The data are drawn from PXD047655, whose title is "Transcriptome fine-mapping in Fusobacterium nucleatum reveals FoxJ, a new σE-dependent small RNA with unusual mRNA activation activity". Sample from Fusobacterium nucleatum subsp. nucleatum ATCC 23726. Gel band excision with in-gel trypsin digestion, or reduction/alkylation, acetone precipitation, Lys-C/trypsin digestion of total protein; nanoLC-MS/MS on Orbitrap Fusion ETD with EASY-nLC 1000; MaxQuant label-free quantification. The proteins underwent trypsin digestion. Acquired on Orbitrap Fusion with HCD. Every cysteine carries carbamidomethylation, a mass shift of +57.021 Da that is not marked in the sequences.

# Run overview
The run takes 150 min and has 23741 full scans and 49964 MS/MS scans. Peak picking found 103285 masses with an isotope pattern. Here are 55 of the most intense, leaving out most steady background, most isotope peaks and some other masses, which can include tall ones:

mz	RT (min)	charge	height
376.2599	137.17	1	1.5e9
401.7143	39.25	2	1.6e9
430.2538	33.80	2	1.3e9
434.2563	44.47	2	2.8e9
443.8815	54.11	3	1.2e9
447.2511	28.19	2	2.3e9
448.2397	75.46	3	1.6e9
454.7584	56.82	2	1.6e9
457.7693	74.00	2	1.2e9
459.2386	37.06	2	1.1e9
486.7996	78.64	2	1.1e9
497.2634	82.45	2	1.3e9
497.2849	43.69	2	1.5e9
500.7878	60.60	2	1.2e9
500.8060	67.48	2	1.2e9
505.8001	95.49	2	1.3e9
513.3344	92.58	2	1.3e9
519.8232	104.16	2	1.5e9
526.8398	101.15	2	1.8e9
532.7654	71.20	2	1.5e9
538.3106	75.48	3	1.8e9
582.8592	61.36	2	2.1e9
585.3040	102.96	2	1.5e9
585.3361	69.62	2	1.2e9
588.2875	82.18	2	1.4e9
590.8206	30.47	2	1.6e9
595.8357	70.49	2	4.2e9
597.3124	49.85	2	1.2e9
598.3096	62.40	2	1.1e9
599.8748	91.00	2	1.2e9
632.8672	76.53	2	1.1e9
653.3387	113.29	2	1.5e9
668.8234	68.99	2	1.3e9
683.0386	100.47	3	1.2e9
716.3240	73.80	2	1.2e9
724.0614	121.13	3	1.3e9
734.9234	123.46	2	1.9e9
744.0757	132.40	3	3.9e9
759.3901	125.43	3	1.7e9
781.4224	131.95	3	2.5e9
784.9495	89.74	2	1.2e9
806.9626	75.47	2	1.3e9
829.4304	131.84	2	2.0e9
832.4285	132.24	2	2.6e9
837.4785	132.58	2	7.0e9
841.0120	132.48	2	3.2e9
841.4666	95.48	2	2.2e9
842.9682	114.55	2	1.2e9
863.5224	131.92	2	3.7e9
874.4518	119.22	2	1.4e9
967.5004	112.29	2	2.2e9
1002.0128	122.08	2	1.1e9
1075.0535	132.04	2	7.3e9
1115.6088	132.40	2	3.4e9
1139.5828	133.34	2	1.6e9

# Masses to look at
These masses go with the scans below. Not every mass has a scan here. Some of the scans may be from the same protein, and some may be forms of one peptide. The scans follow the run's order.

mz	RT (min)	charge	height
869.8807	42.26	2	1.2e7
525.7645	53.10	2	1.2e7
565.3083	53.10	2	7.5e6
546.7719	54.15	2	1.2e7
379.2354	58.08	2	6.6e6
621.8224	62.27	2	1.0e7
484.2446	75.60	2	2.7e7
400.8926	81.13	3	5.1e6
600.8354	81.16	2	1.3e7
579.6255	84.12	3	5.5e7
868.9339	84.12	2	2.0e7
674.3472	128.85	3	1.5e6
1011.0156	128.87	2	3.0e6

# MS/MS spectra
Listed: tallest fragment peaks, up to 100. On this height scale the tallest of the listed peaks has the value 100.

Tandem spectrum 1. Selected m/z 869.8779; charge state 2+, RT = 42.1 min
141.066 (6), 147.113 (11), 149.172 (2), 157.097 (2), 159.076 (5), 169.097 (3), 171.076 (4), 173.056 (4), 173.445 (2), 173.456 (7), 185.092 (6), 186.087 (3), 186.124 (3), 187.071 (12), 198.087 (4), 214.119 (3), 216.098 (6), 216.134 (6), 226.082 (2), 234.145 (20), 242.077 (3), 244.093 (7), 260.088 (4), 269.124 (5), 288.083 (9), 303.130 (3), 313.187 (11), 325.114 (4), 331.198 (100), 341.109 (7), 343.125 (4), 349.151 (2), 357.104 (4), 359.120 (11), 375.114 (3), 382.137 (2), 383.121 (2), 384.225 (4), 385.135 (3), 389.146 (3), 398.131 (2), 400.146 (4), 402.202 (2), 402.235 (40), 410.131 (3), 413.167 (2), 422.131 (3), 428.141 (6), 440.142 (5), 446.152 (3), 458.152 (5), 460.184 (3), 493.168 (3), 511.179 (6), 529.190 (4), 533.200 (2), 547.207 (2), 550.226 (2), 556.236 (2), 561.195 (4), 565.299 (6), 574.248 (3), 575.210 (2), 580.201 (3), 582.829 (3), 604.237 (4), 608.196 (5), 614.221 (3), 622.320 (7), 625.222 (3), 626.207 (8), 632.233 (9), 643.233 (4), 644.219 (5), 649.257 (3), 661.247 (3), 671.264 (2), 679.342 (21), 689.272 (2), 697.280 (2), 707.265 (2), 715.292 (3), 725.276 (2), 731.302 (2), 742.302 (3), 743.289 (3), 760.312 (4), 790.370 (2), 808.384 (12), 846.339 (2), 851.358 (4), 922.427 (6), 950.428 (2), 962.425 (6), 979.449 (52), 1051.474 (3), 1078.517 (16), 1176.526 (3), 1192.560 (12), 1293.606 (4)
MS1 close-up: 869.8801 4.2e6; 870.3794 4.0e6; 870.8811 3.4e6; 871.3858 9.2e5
Peptide call: no reliable match

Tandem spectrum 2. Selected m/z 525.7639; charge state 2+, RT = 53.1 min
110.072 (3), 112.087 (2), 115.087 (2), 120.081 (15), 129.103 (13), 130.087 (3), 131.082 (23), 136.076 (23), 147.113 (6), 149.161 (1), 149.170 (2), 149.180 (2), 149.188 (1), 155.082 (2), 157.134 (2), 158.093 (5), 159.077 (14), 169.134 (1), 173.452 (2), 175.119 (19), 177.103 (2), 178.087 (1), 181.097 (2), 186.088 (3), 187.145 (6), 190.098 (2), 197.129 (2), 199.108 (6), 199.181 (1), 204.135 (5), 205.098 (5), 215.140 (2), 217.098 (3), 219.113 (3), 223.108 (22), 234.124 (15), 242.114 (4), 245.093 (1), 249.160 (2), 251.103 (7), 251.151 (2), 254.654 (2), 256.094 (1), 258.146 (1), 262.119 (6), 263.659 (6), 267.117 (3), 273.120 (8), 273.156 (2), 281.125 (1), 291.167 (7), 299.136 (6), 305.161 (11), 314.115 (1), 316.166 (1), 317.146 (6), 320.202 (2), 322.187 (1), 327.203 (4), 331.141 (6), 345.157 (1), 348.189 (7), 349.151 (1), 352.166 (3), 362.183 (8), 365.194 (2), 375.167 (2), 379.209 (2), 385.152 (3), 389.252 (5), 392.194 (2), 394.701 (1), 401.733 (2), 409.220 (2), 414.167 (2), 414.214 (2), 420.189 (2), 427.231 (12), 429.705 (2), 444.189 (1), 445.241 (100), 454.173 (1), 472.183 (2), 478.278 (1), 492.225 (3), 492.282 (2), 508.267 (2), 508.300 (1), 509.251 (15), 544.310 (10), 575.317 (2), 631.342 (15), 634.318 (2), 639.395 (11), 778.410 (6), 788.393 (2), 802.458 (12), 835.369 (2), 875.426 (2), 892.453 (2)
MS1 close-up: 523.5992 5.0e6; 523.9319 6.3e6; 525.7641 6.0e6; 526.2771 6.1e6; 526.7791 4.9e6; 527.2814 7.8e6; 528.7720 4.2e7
Peptide call: SANFSVPGSGK (prob. 99%)
Peak labels: y1+ at 147.11, y2+ at 204.14, y3+ at 291.17, y4+ at 348.19, y5+ at 445.24, y6+ at 544.31, y7+ at 631.34, y8+ at 778.41, y9+ at 892.45, b2+ at 159.08, b3+ at 273.12, b4+ at 420.19, y1-H2O+ at 129.10, y1-NH3+ at 130.09, y3-H2O+ at 273.16, y5-H2O+ at 427.23, y9-NH3+ at 875.43, b3-NH3+ at 256.09, a2+ at 131.08, a4+ at 392.19, PG internal at 155.08, AN-CO internal at 158.09, VP-CO internal at 169.13, AN internal at 186.09, VP internal at 197.13, NF-CO internal at 234.12, PGS internal at 242.11, NF internal at 262.12, PGSG internal at 299.14, NFS-H2O internal at 331.14, NFS internal at 349.15, imm F at 120.08

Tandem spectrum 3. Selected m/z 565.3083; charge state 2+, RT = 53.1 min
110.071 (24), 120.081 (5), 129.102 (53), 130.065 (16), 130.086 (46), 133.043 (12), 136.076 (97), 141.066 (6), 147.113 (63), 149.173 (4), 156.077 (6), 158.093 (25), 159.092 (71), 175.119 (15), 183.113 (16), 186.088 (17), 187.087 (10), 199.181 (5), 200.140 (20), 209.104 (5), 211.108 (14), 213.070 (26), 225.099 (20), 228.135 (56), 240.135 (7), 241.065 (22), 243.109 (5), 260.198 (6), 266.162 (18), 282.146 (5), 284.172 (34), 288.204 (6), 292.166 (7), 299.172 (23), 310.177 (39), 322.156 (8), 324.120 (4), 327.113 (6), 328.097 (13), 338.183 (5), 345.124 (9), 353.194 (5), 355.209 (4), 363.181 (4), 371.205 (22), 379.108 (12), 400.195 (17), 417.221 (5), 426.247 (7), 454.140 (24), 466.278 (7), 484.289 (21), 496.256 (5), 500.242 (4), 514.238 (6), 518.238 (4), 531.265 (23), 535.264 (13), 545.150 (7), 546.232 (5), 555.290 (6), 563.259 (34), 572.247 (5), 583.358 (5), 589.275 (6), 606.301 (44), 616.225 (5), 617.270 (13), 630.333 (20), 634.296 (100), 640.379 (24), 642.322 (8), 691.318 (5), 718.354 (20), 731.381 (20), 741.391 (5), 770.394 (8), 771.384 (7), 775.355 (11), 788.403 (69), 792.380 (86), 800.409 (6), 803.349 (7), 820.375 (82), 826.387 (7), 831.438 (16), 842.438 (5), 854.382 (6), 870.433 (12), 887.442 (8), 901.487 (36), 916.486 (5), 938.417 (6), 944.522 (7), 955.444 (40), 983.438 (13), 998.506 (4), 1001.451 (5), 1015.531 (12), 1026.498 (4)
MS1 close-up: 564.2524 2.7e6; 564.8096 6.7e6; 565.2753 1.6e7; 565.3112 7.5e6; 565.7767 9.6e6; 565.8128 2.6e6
Peptide call: NALLYEAAHK (prob. 90%)
Peak labels: y1+ at 147.11, y2+ at 284.17, y3+ at 355.21, y4+ at 426.25, y5+ at 555.29, y6+ at 718.35, y7+ at 831.44, y8+ at 944.52, b2+ at 186.09, b3+ at 299.17, y1-H2O+ at 129.10, y1-NH3+ at 130.09, y2-H2O+ at 266.16, y3-NH3+ at 338.18, b3-NH3+ at 282.15, a2+ at 158.09, imm H at 110.07, imm Y at 136.08
Probable second peptide in the scan: INLGTVNQNR, charge 2, m/z 564.81; its peaks: y1+ at 175.12, b2+ at 228.14, y3+ at 417.22, y4+ at 531.27, y5+ at 630.33, y6+ at 731.38, y7+ at 788.40, y8+ at 901.49, y9+ at 1015.53

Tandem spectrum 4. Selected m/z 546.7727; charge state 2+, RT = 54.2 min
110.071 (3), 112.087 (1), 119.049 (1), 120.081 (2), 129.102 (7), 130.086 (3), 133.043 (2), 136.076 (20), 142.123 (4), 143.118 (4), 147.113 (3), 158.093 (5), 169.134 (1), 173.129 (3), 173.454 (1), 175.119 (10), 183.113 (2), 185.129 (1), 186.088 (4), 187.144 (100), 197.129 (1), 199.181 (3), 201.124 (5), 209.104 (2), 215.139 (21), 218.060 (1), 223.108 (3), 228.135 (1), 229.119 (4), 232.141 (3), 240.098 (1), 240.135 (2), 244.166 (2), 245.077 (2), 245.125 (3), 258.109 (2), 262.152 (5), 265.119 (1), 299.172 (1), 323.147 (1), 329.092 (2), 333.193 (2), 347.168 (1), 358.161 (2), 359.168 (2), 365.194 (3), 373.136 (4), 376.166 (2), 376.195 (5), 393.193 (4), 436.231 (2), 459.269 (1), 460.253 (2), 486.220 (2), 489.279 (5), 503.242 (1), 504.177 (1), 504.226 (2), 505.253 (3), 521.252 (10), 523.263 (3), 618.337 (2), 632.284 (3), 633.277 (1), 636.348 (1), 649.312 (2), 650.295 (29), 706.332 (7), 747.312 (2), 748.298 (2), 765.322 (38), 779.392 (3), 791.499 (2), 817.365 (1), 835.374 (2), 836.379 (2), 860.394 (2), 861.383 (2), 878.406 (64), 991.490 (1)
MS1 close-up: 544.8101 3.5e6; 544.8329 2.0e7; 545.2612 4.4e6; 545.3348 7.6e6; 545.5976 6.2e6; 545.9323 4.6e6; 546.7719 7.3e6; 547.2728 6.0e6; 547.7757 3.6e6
Peptide call: TIIDEQMSR (prob. 99%)
Peak labels: y1+ at 175.12, y2+ at 262.15, y3+ at 393.19, y4+ at 521.25, y5+ at 650.30, y6+ at 765.32, y7+ at 878.41, y8+ at 991.49, b2+ at 215.14, y1-NH3+ at 158.09, y2-NH3+ at 245.13, y3-NH3+ at 376.17, y4-H2O+ at 503.24, y4-NH3+ at 504.23, y5-H2O+ at 632.28, y6-H2O+ at 747.31, y6-NH3+ at 748.30, y7-H2O+ at 860.39, y7-NH3+ at 861.38, b2-H2O+ at 197.13, a2+ at 187.14, ID-CO internal at 201.12, ID internal at 229.12, EQ-H2O internal at 240.10, DE internal at 245.08, EQ internal at 258.11, IDE internal at 358.16, DEQ internal at 373.14, IDEQ internal at 486.22, DEQM internal at 504.18, imm R-NH3 at 112.09

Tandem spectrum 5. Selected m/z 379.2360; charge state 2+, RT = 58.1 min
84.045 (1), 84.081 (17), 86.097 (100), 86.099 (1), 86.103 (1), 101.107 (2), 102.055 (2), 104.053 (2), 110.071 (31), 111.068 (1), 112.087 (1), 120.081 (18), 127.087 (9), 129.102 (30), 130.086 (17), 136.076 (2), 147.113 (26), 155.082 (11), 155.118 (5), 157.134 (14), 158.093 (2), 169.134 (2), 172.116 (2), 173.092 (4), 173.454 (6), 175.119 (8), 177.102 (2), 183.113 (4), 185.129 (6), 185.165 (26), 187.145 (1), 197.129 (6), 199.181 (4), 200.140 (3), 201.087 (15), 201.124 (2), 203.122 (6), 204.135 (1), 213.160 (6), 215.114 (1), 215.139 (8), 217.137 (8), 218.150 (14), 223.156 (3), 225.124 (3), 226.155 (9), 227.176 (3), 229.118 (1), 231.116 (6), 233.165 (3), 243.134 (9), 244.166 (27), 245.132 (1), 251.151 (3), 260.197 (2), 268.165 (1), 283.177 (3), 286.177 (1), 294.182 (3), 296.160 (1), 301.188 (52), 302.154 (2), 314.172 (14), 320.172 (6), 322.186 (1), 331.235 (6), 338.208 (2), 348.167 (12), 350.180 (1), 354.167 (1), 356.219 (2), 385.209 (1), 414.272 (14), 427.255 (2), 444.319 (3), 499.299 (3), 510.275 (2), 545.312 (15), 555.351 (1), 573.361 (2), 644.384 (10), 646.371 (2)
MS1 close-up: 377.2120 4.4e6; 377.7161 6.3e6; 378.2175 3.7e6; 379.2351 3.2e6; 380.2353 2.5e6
Peptide call: IVMIGPK (prob. 99%)
Peak labels: y1+ at 147.11, y2+ at 244.17, y3+ at 301.19, y4+ at 414.27, y5+ at 545.31, y6+ at 644.38, b2+ at 213.16, y1-H2O+ at 129.10, y1-NH3+ at 130.09, y2-H2O+ at 226.16, y3-H2O+ at 283.18, a2+ at 185.17, GP-CO internal at 127.09, GP internal at 155.08, VM-CO internal at 203.12, MI-CO internal at 217.14, VM internal at 231.12, MI internal at 245.13, IGP internal at 268.17, MIG internal at 302.15, imm K-NH3 at 84.08, imm L/I at 86.10, imm K at 101.11, imm M at 104.05

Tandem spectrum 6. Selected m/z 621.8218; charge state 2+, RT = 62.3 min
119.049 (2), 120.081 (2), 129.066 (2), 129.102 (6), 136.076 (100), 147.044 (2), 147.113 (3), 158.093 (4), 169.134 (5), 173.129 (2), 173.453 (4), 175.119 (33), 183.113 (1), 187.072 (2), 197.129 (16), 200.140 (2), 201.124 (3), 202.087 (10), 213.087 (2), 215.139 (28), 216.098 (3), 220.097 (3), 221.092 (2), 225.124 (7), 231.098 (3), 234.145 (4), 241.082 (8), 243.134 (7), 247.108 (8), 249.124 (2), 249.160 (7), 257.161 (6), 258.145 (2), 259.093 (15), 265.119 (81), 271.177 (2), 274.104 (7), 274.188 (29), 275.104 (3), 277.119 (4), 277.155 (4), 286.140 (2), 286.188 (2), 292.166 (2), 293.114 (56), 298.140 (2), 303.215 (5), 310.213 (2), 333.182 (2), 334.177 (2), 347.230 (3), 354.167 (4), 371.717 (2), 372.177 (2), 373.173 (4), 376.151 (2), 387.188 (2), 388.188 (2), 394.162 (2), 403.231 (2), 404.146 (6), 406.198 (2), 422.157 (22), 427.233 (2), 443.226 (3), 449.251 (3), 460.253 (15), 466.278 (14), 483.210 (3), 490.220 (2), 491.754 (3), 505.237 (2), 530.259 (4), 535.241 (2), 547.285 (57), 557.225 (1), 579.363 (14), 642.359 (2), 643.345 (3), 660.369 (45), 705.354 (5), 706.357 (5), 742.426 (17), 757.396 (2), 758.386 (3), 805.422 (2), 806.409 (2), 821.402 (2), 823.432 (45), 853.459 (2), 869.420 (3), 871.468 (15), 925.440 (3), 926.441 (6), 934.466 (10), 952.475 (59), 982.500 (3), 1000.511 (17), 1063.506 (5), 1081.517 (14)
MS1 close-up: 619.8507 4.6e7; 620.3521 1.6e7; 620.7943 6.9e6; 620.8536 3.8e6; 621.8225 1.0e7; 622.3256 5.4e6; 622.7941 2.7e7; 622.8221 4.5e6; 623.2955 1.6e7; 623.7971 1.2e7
Peptide call: ELEEYIYKR (prob. 99%)
Peak labels: y1+ at 175.12, y2+ at 303.22, y3+ at 466.28, y4+ at 579.36, y5+ at 742.43, y5++ at 371.72, y6+ at 871.47, y7+ at 1000.51, b2+ at 243.13, b3+ at 372.18, y1-NH3+ at 158.09, y2-NH3+ at 286.19, y3-NH3+ at 449.25, y6-H2O+ at 853.46, y6-H2O++ at 427.23, y7-H2O+ at 982.50, y7-H2O++ at 491.75, b2-H2O+ at 225.12, b3-H2O+ at 354.17, b4-H2O+ at 483.21, a2+ at 215.14, EYI-H2O internal at 388.19, EEY-H2O internal at 404.15, EYI internal at 406.20, EEY internal at 422.16, LEEY internal at 535.24, imm Y at 136.08
Probable second peptide in the scan: DSLGYSLSGGER, charge 2, m/z 620.79; its peaks: b4+ at 373.17, y5+ at 505.24, y7+ at 705.35, y9+ at 925.44

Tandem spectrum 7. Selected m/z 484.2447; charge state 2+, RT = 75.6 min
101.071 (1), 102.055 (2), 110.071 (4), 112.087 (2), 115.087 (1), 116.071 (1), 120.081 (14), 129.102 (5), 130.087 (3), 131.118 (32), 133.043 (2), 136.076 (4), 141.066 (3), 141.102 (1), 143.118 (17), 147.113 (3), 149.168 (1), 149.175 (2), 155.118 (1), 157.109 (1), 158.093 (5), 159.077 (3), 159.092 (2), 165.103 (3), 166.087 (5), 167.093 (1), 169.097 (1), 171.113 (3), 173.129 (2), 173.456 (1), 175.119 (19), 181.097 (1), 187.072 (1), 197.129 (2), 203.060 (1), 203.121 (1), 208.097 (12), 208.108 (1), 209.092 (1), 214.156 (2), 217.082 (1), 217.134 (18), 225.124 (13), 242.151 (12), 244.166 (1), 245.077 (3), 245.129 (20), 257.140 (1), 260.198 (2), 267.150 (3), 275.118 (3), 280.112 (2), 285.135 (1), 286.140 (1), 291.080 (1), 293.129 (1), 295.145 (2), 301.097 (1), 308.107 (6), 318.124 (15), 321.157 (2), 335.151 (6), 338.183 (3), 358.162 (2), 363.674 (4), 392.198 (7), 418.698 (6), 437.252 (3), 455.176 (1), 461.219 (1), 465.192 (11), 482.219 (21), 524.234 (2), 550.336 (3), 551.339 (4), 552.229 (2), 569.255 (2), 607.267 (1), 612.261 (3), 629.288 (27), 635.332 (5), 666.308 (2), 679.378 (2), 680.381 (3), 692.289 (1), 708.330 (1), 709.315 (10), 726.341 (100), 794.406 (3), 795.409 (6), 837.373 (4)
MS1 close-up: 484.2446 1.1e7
Peptide call: IQPFFCR (prob. 99%)
Peak labels: y1+ at 175.12, y2+ at 335.15, y3+ at 482.22, y4+ at 629.29, y5+ at 726.34, y5++ at 363.67, b2+ at 242.15, y1-H2O+ at 157.11, y1-NH3+ at 158.09, y2-NH3+ at 318.12, y3-NH3+ at 465.19, y4-NH3+ at 612.26, y5-NH3+ at 709.32, y6-NH3+ at 837.37, b2-NH3+ at 225.12, a2+ at 214.16, PF-CO internal at 217.13, PF internal at 245.13, FF-CO internal at 267.15, FC-CO internal at 280.11, FF internal at 295.15, FC internal at 308.11, PFF internal at 392.20, FFC internal at 455.18, PFFC internal at 552.23, imm Q at 101.07, imm R-NH3 at 112.09, imm F at 120.08, imm C(cam) at 133.04

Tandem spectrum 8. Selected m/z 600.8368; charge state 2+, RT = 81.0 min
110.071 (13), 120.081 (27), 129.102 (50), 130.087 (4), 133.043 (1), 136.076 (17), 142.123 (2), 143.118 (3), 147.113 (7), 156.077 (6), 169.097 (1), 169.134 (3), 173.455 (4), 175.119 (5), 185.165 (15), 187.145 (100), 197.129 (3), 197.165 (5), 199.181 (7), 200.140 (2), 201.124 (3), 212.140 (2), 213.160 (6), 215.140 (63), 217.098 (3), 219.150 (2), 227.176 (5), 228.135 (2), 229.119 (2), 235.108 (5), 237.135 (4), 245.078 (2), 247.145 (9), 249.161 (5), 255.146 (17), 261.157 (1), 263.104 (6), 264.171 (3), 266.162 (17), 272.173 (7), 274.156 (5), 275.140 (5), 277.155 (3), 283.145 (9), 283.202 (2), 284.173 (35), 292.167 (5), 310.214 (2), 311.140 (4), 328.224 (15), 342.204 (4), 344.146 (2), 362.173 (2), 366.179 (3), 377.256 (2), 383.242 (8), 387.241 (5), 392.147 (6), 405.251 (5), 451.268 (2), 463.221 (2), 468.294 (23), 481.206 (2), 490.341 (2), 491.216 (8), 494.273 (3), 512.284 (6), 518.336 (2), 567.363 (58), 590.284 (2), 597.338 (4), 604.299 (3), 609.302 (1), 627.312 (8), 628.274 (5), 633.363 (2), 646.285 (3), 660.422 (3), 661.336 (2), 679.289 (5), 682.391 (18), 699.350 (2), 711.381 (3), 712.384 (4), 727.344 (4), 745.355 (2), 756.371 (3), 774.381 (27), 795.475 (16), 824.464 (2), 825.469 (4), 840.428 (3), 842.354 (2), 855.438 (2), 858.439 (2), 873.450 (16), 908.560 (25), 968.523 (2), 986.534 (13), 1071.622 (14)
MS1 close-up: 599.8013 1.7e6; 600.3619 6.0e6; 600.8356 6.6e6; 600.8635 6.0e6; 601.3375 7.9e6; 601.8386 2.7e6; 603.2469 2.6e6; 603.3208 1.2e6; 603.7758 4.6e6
Peptide call: TLLVFDEVHK (prob. 99%)
Peak labels: y1+ at 147.11, y2+ at 284.17, y3+ at 383.24, y4+ at 512.28, y5+ at 627.31, y6+ at 774.38, y7+ at 873.45, y8+ at 986.53, b2+ at 215.14, b3+ at 328.22, y1-H2O+ at 129.10, y1-NH3+ at 130.09, y2-H2O+ at 266.16, y4-H2O+ at 494.27, y5-H2O+ at 609.30, y6-H2O+ at 756.37, y7-H2O+ at 855.44, y8-H2O+ at 968.52, b2-H2O+ at 197.13, b3-H2O+ at 310.21, a2+ at 187.15, LV-CO internal at 185.17, LL-CO internal at 199.18, EV-CO internal at 201.12, LV internal at 213.16, VF-CO internal at 219.15, LL internal at 227.18, EV internal at 229.12, FD-CO internal at 235.11, VH internal at 237.14, DE internal at 245.08, VF internal at 247.15, FD internal at 263.10, DEV internal at 344.15, VFD internal at 362.17, EVH internal at 366.18, FDE internal at 392.15, DEVH internal at 481.21, VFDE internal at 491.22, imm H at 110.07, imm F at 120.08
Probable second peptide in the scan: KYLLDVPVPR, charge 2, m/z 600.36; its peaks: y1+ at 175.12, y2+ at 272.17, b2+ at 292.17, b3+ at 405.25, y4+ at 468.29, b4+ at 518.34, y5+ at 567.36, b5+ at 633.36, y6+ at 682.39, y7+ at 795.48, y8+ at 908.56, y9+ at 1071.62

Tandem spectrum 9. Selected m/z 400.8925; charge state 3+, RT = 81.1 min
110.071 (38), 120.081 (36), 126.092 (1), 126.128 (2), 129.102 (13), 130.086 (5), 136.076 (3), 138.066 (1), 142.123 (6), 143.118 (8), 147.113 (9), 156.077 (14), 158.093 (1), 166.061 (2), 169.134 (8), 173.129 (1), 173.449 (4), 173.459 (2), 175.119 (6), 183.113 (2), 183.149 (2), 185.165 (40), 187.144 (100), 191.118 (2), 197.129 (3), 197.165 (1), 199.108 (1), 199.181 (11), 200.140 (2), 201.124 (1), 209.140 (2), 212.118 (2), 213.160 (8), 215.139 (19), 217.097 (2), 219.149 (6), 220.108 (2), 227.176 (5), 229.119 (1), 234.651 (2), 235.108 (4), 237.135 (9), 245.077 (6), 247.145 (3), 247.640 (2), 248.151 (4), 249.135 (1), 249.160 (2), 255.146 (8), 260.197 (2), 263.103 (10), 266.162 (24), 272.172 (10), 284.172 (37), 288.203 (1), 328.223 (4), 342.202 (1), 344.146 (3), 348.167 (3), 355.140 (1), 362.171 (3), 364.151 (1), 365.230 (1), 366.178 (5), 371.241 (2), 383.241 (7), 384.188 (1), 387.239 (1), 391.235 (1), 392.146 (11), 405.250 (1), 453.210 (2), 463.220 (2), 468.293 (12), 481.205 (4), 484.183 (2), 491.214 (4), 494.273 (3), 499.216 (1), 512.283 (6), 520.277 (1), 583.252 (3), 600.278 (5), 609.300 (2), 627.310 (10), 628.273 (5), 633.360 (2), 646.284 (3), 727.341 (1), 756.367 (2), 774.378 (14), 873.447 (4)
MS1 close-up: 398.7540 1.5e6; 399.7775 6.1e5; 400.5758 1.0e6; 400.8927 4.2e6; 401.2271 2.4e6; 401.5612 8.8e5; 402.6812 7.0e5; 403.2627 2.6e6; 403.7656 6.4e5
Same neutral mass as scan 8, at another charge and at about the same time. Shared peaks include scan 8's b3+, y1+, y2+, y3+, y4+, y5+, y6+ and y7+.
Peptide call: TLLVFDEVHK (prob. 99%)
Peak labels: y1+ at 147.11, y2+ at 284.17, y3+ at 383.24, y4+ at 512.28, y5+ at 627.31, y6+ at 774.38, y7+ at 873.45, b2+ at 215.14, b3+ at 328.22, y1-H2O+ at 129.10, y1-NH3+ at 130.09, y2-H2O+ at 266.16, y3-H2O+ at 365.23, y4-H2O+ at 494.27, y4-H2O++ at 247.64, y5-H2O+ at 609.30, y6-H2O+ at 756.37, b2-H2O+ at 197.13, a2+ at 187.14, LV-CO internal at 185.17, LL-CO internal at 199.18, EV-CO internal at 201.12, VH-CO internal at 209.14, LV internal at 213.16, VF-CO internal at 219.15, LL internal at 227.18, EV internal at 229.12, FD-CO internal at 235.11, VH internal at 237.14, DE internal at 245.08, VF internal at 247.15, FD internal at 263.10, DEV internal at 344.15, EVH-H2O internal at 348.17, VFD internal at 362.17, EVH internal at 366.18, FDE internal at 392.15, DEVH internal at 481.21, VFDE internal at 491.21, imm H at 110.07, imm F at 120.08
Probable second peptide in the scan: KYLLDVPVPR, charge 3, m/z 400.58; its peaks: y1+ at 175.12, y2+ at 272.17, y3+ at 371.24, b3+ at 405.25, y4+ at 468.29, b5+ at 633.36

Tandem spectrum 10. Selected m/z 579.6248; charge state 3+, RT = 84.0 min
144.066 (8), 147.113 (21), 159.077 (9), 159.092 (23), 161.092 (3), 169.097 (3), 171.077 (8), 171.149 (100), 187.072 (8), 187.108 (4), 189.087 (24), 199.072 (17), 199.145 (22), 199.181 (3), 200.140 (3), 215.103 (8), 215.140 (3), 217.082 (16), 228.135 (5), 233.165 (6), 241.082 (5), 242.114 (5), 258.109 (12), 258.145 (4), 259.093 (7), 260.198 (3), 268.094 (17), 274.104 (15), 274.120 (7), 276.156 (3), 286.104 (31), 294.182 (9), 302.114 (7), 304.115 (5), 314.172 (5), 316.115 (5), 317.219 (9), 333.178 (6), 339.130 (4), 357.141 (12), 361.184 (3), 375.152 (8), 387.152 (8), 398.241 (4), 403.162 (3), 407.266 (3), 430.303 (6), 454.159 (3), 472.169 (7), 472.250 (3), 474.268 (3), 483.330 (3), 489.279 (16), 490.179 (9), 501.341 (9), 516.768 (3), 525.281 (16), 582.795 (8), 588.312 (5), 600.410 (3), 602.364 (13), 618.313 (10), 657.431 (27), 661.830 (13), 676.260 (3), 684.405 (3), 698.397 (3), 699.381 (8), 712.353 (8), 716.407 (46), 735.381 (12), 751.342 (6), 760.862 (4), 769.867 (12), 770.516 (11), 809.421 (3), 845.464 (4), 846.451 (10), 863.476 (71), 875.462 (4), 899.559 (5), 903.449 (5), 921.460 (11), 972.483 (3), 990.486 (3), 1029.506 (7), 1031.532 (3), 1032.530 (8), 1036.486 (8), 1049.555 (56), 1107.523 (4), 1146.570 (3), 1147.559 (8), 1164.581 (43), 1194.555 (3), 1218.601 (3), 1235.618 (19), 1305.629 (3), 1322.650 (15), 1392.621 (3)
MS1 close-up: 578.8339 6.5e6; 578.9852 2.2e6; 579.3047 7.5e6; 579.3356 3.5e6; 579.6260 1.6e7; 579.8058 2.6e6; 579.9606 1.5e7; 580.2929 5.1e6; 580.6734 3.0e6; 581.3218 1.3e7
Peptide call: VVDTSADWFNIRGEK (prob. 99%)
Peak labels: y1+ at 147.11, y2+ at 276.16, y3+ at 333.18, y4+ at 489.28, y5+ at 602.36, y6+ at 716.41, y7+ at 863.48, y8+ at 1049.56, y8++ at 525.28, y9+ at 1164.58, y9++ at 582.80, y10+ at 1235.62, y10++ at 618.31, y11+ at 1322.65, y11++ at 661.83, y12++ at 712.35, y13++ at 769.87, b2+ at 199.15, b3+ at 314.17, y2-H2O+ at 258.15, y4-NH3+ at 472.25, y6-H2O+ at 698.40, y6-NH3+ at 699.38, y7-H2O+ at 845.46, y7-NH3+ at 846.45, y8-NH3+ at 1032.53, y8-NH3++ at 516.77, y9-H2O+ at 1146.57, y9-NH3+ at 1147.56, y10-NH3+ at 1218.60, y11-NH3+ at 1305.63, y13-H2O++ at 760.86, a2+ at 171.15, SA internal at 159.08, TS-CO internal at 161.09, TS-H2O internal at 171.08, AD internal at 187.07, VD-CO internal at 187.11, TS internal at 189.09, DT-H2O internal at 199.07, NI-CO internal at 200.14, VD internal at 215.10, DT internal at 217.08, NI internal at 228.14, SAD internal at 274.10, DW-CO internal at 274.12, DTS-H2O internal at 286.10, DW internal at 302.11, DTS internal at 304.12, DTSA internal at 375.15, imm W at 159.09
Probable second peptide in the scan: AGEEIGVALGIK, charge 2, m/z 578.83; its peaks: b3+ at 258.11, y2+ at 260.20, y3+ at 317.22, b4+ at 387.15, y4+ at 430.30, y5+ at 501.34, y6+ at 600.41, y7+ at 657.43, y8+ at 770.52, y9+ at 899.56

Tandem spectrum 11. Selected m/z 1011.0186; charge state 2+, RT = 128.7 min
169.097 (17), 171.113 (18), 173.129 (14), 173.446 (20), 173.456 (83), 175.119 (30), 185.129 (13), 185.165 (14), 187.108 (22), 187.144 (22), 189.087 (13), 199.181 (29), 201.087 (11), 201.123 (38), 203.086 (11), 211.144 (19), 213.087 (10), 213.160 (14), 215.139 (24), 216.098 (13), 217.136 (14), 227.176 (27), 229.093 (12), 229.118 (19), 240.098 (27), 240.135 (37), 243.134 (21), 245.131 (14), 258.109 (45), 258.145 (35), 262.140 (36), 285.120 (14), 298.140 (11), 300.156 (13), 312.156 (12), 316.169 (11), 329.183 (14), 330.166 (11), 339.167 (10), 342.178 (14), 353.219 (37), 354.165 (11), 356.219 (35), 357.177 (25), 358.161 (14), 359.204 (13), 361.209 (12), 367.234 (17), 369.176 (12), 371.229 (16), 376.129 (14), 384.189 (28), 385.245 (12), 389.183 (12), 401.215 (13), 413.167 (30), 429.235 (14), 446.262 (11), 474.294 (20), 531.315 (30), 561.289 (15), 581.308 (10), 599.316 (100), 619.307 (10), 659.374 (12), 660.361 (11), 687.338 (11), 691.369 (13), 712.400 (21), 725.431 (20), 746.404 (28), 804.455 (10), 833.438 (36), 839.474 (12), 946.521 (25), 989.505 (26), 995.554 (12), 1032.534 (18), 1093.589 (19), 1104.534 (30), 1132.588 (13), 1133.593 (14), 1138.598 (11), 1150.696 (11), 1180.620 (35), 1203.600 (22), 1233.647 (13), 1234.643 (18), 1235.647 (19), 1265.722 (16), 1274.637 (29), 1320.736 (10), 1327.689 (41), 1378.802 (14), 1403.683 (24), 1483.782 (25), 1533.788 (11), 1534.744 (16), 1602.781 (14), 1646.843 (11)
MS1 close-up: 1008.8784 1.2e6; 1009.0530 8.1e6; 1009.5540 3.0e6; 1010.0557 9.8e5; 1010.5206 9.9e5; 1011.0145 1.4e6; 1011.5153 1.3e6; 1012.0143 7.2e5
Peptide call: TSSVYGVFSFLSSQGLVDK (prob. 99%)
Peak labels: y2+ at 262.14, y3+ at 361.21, y4+ at 474.29, y5+ at 531.32, y6+ at 659.37, y7+ at 746.40, y8+ at 833.44, y9+ at 946.52, y10+ at 1093.59, y11+ at 1180.62, y12+ at 1327.69, y14+ at 1483.78, y15+ at 1646.84, b2+ at 189.09, b3-H2O+ at 258.11, b4-H2O+ at 357.18

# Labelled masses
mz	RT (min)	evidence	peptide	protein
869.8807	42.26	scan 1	unknown	-
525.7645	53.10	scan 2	SANFSVPGSGK	Helicase C-terminal domain protein (D5RF05)
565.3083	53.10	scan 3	NALLYEAAHK	Helicase C-terminal domain protein (D5RF05)
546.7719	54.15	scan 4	TIIDEQMSR	Helicase C-terminal domain protein (D5RF05)
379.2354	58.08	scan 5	IVMIGPK	Helicase C-terminal domain protein (D5RF05)
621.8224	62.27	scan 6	ELEEYIYKR	Helicase C-terminal domain protein (D5RF05)
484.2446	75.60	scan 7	IQPFFCR	Helicase C-terminal domain protein (D5RF05)
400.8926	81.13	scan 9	TLLVFDEVHK	Helicase C-terminal domain protein (D5RF05)
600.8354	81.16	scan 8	TLLVFDEVHK	Helicase C-terminal domain protein (D5RF05)
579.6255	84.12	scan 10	VVDTSADWFNIRGEK	Autotransporter domain-containing protein (A0ABN5J5C8)
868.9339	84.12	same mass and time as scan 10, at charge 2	VVDTSADWFNIRGEK	Autotransporter domain-containing protein (A0ABN5J5C8)
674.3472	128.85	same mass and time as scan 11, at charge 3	TSSVYGVFSFLSSQGLVDK	Helicase C-terminal domain protein (D5RF05)
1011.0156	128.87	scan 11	TSSVYGVFSFLSSQGLVDK	Helicase C-terminal domain protein (D5RF05)

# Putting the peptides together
- Scans 2, 3, 4, 5, 6, 7, 8, 9 and 11: 8 peptides of Helicase C-terminal domain protein (HMPREF0397_1790, D5RF05). These scans cover residues 83-91, 121-129, 148-184, 220-229, 255-264 and 339-345 of its 628 residues.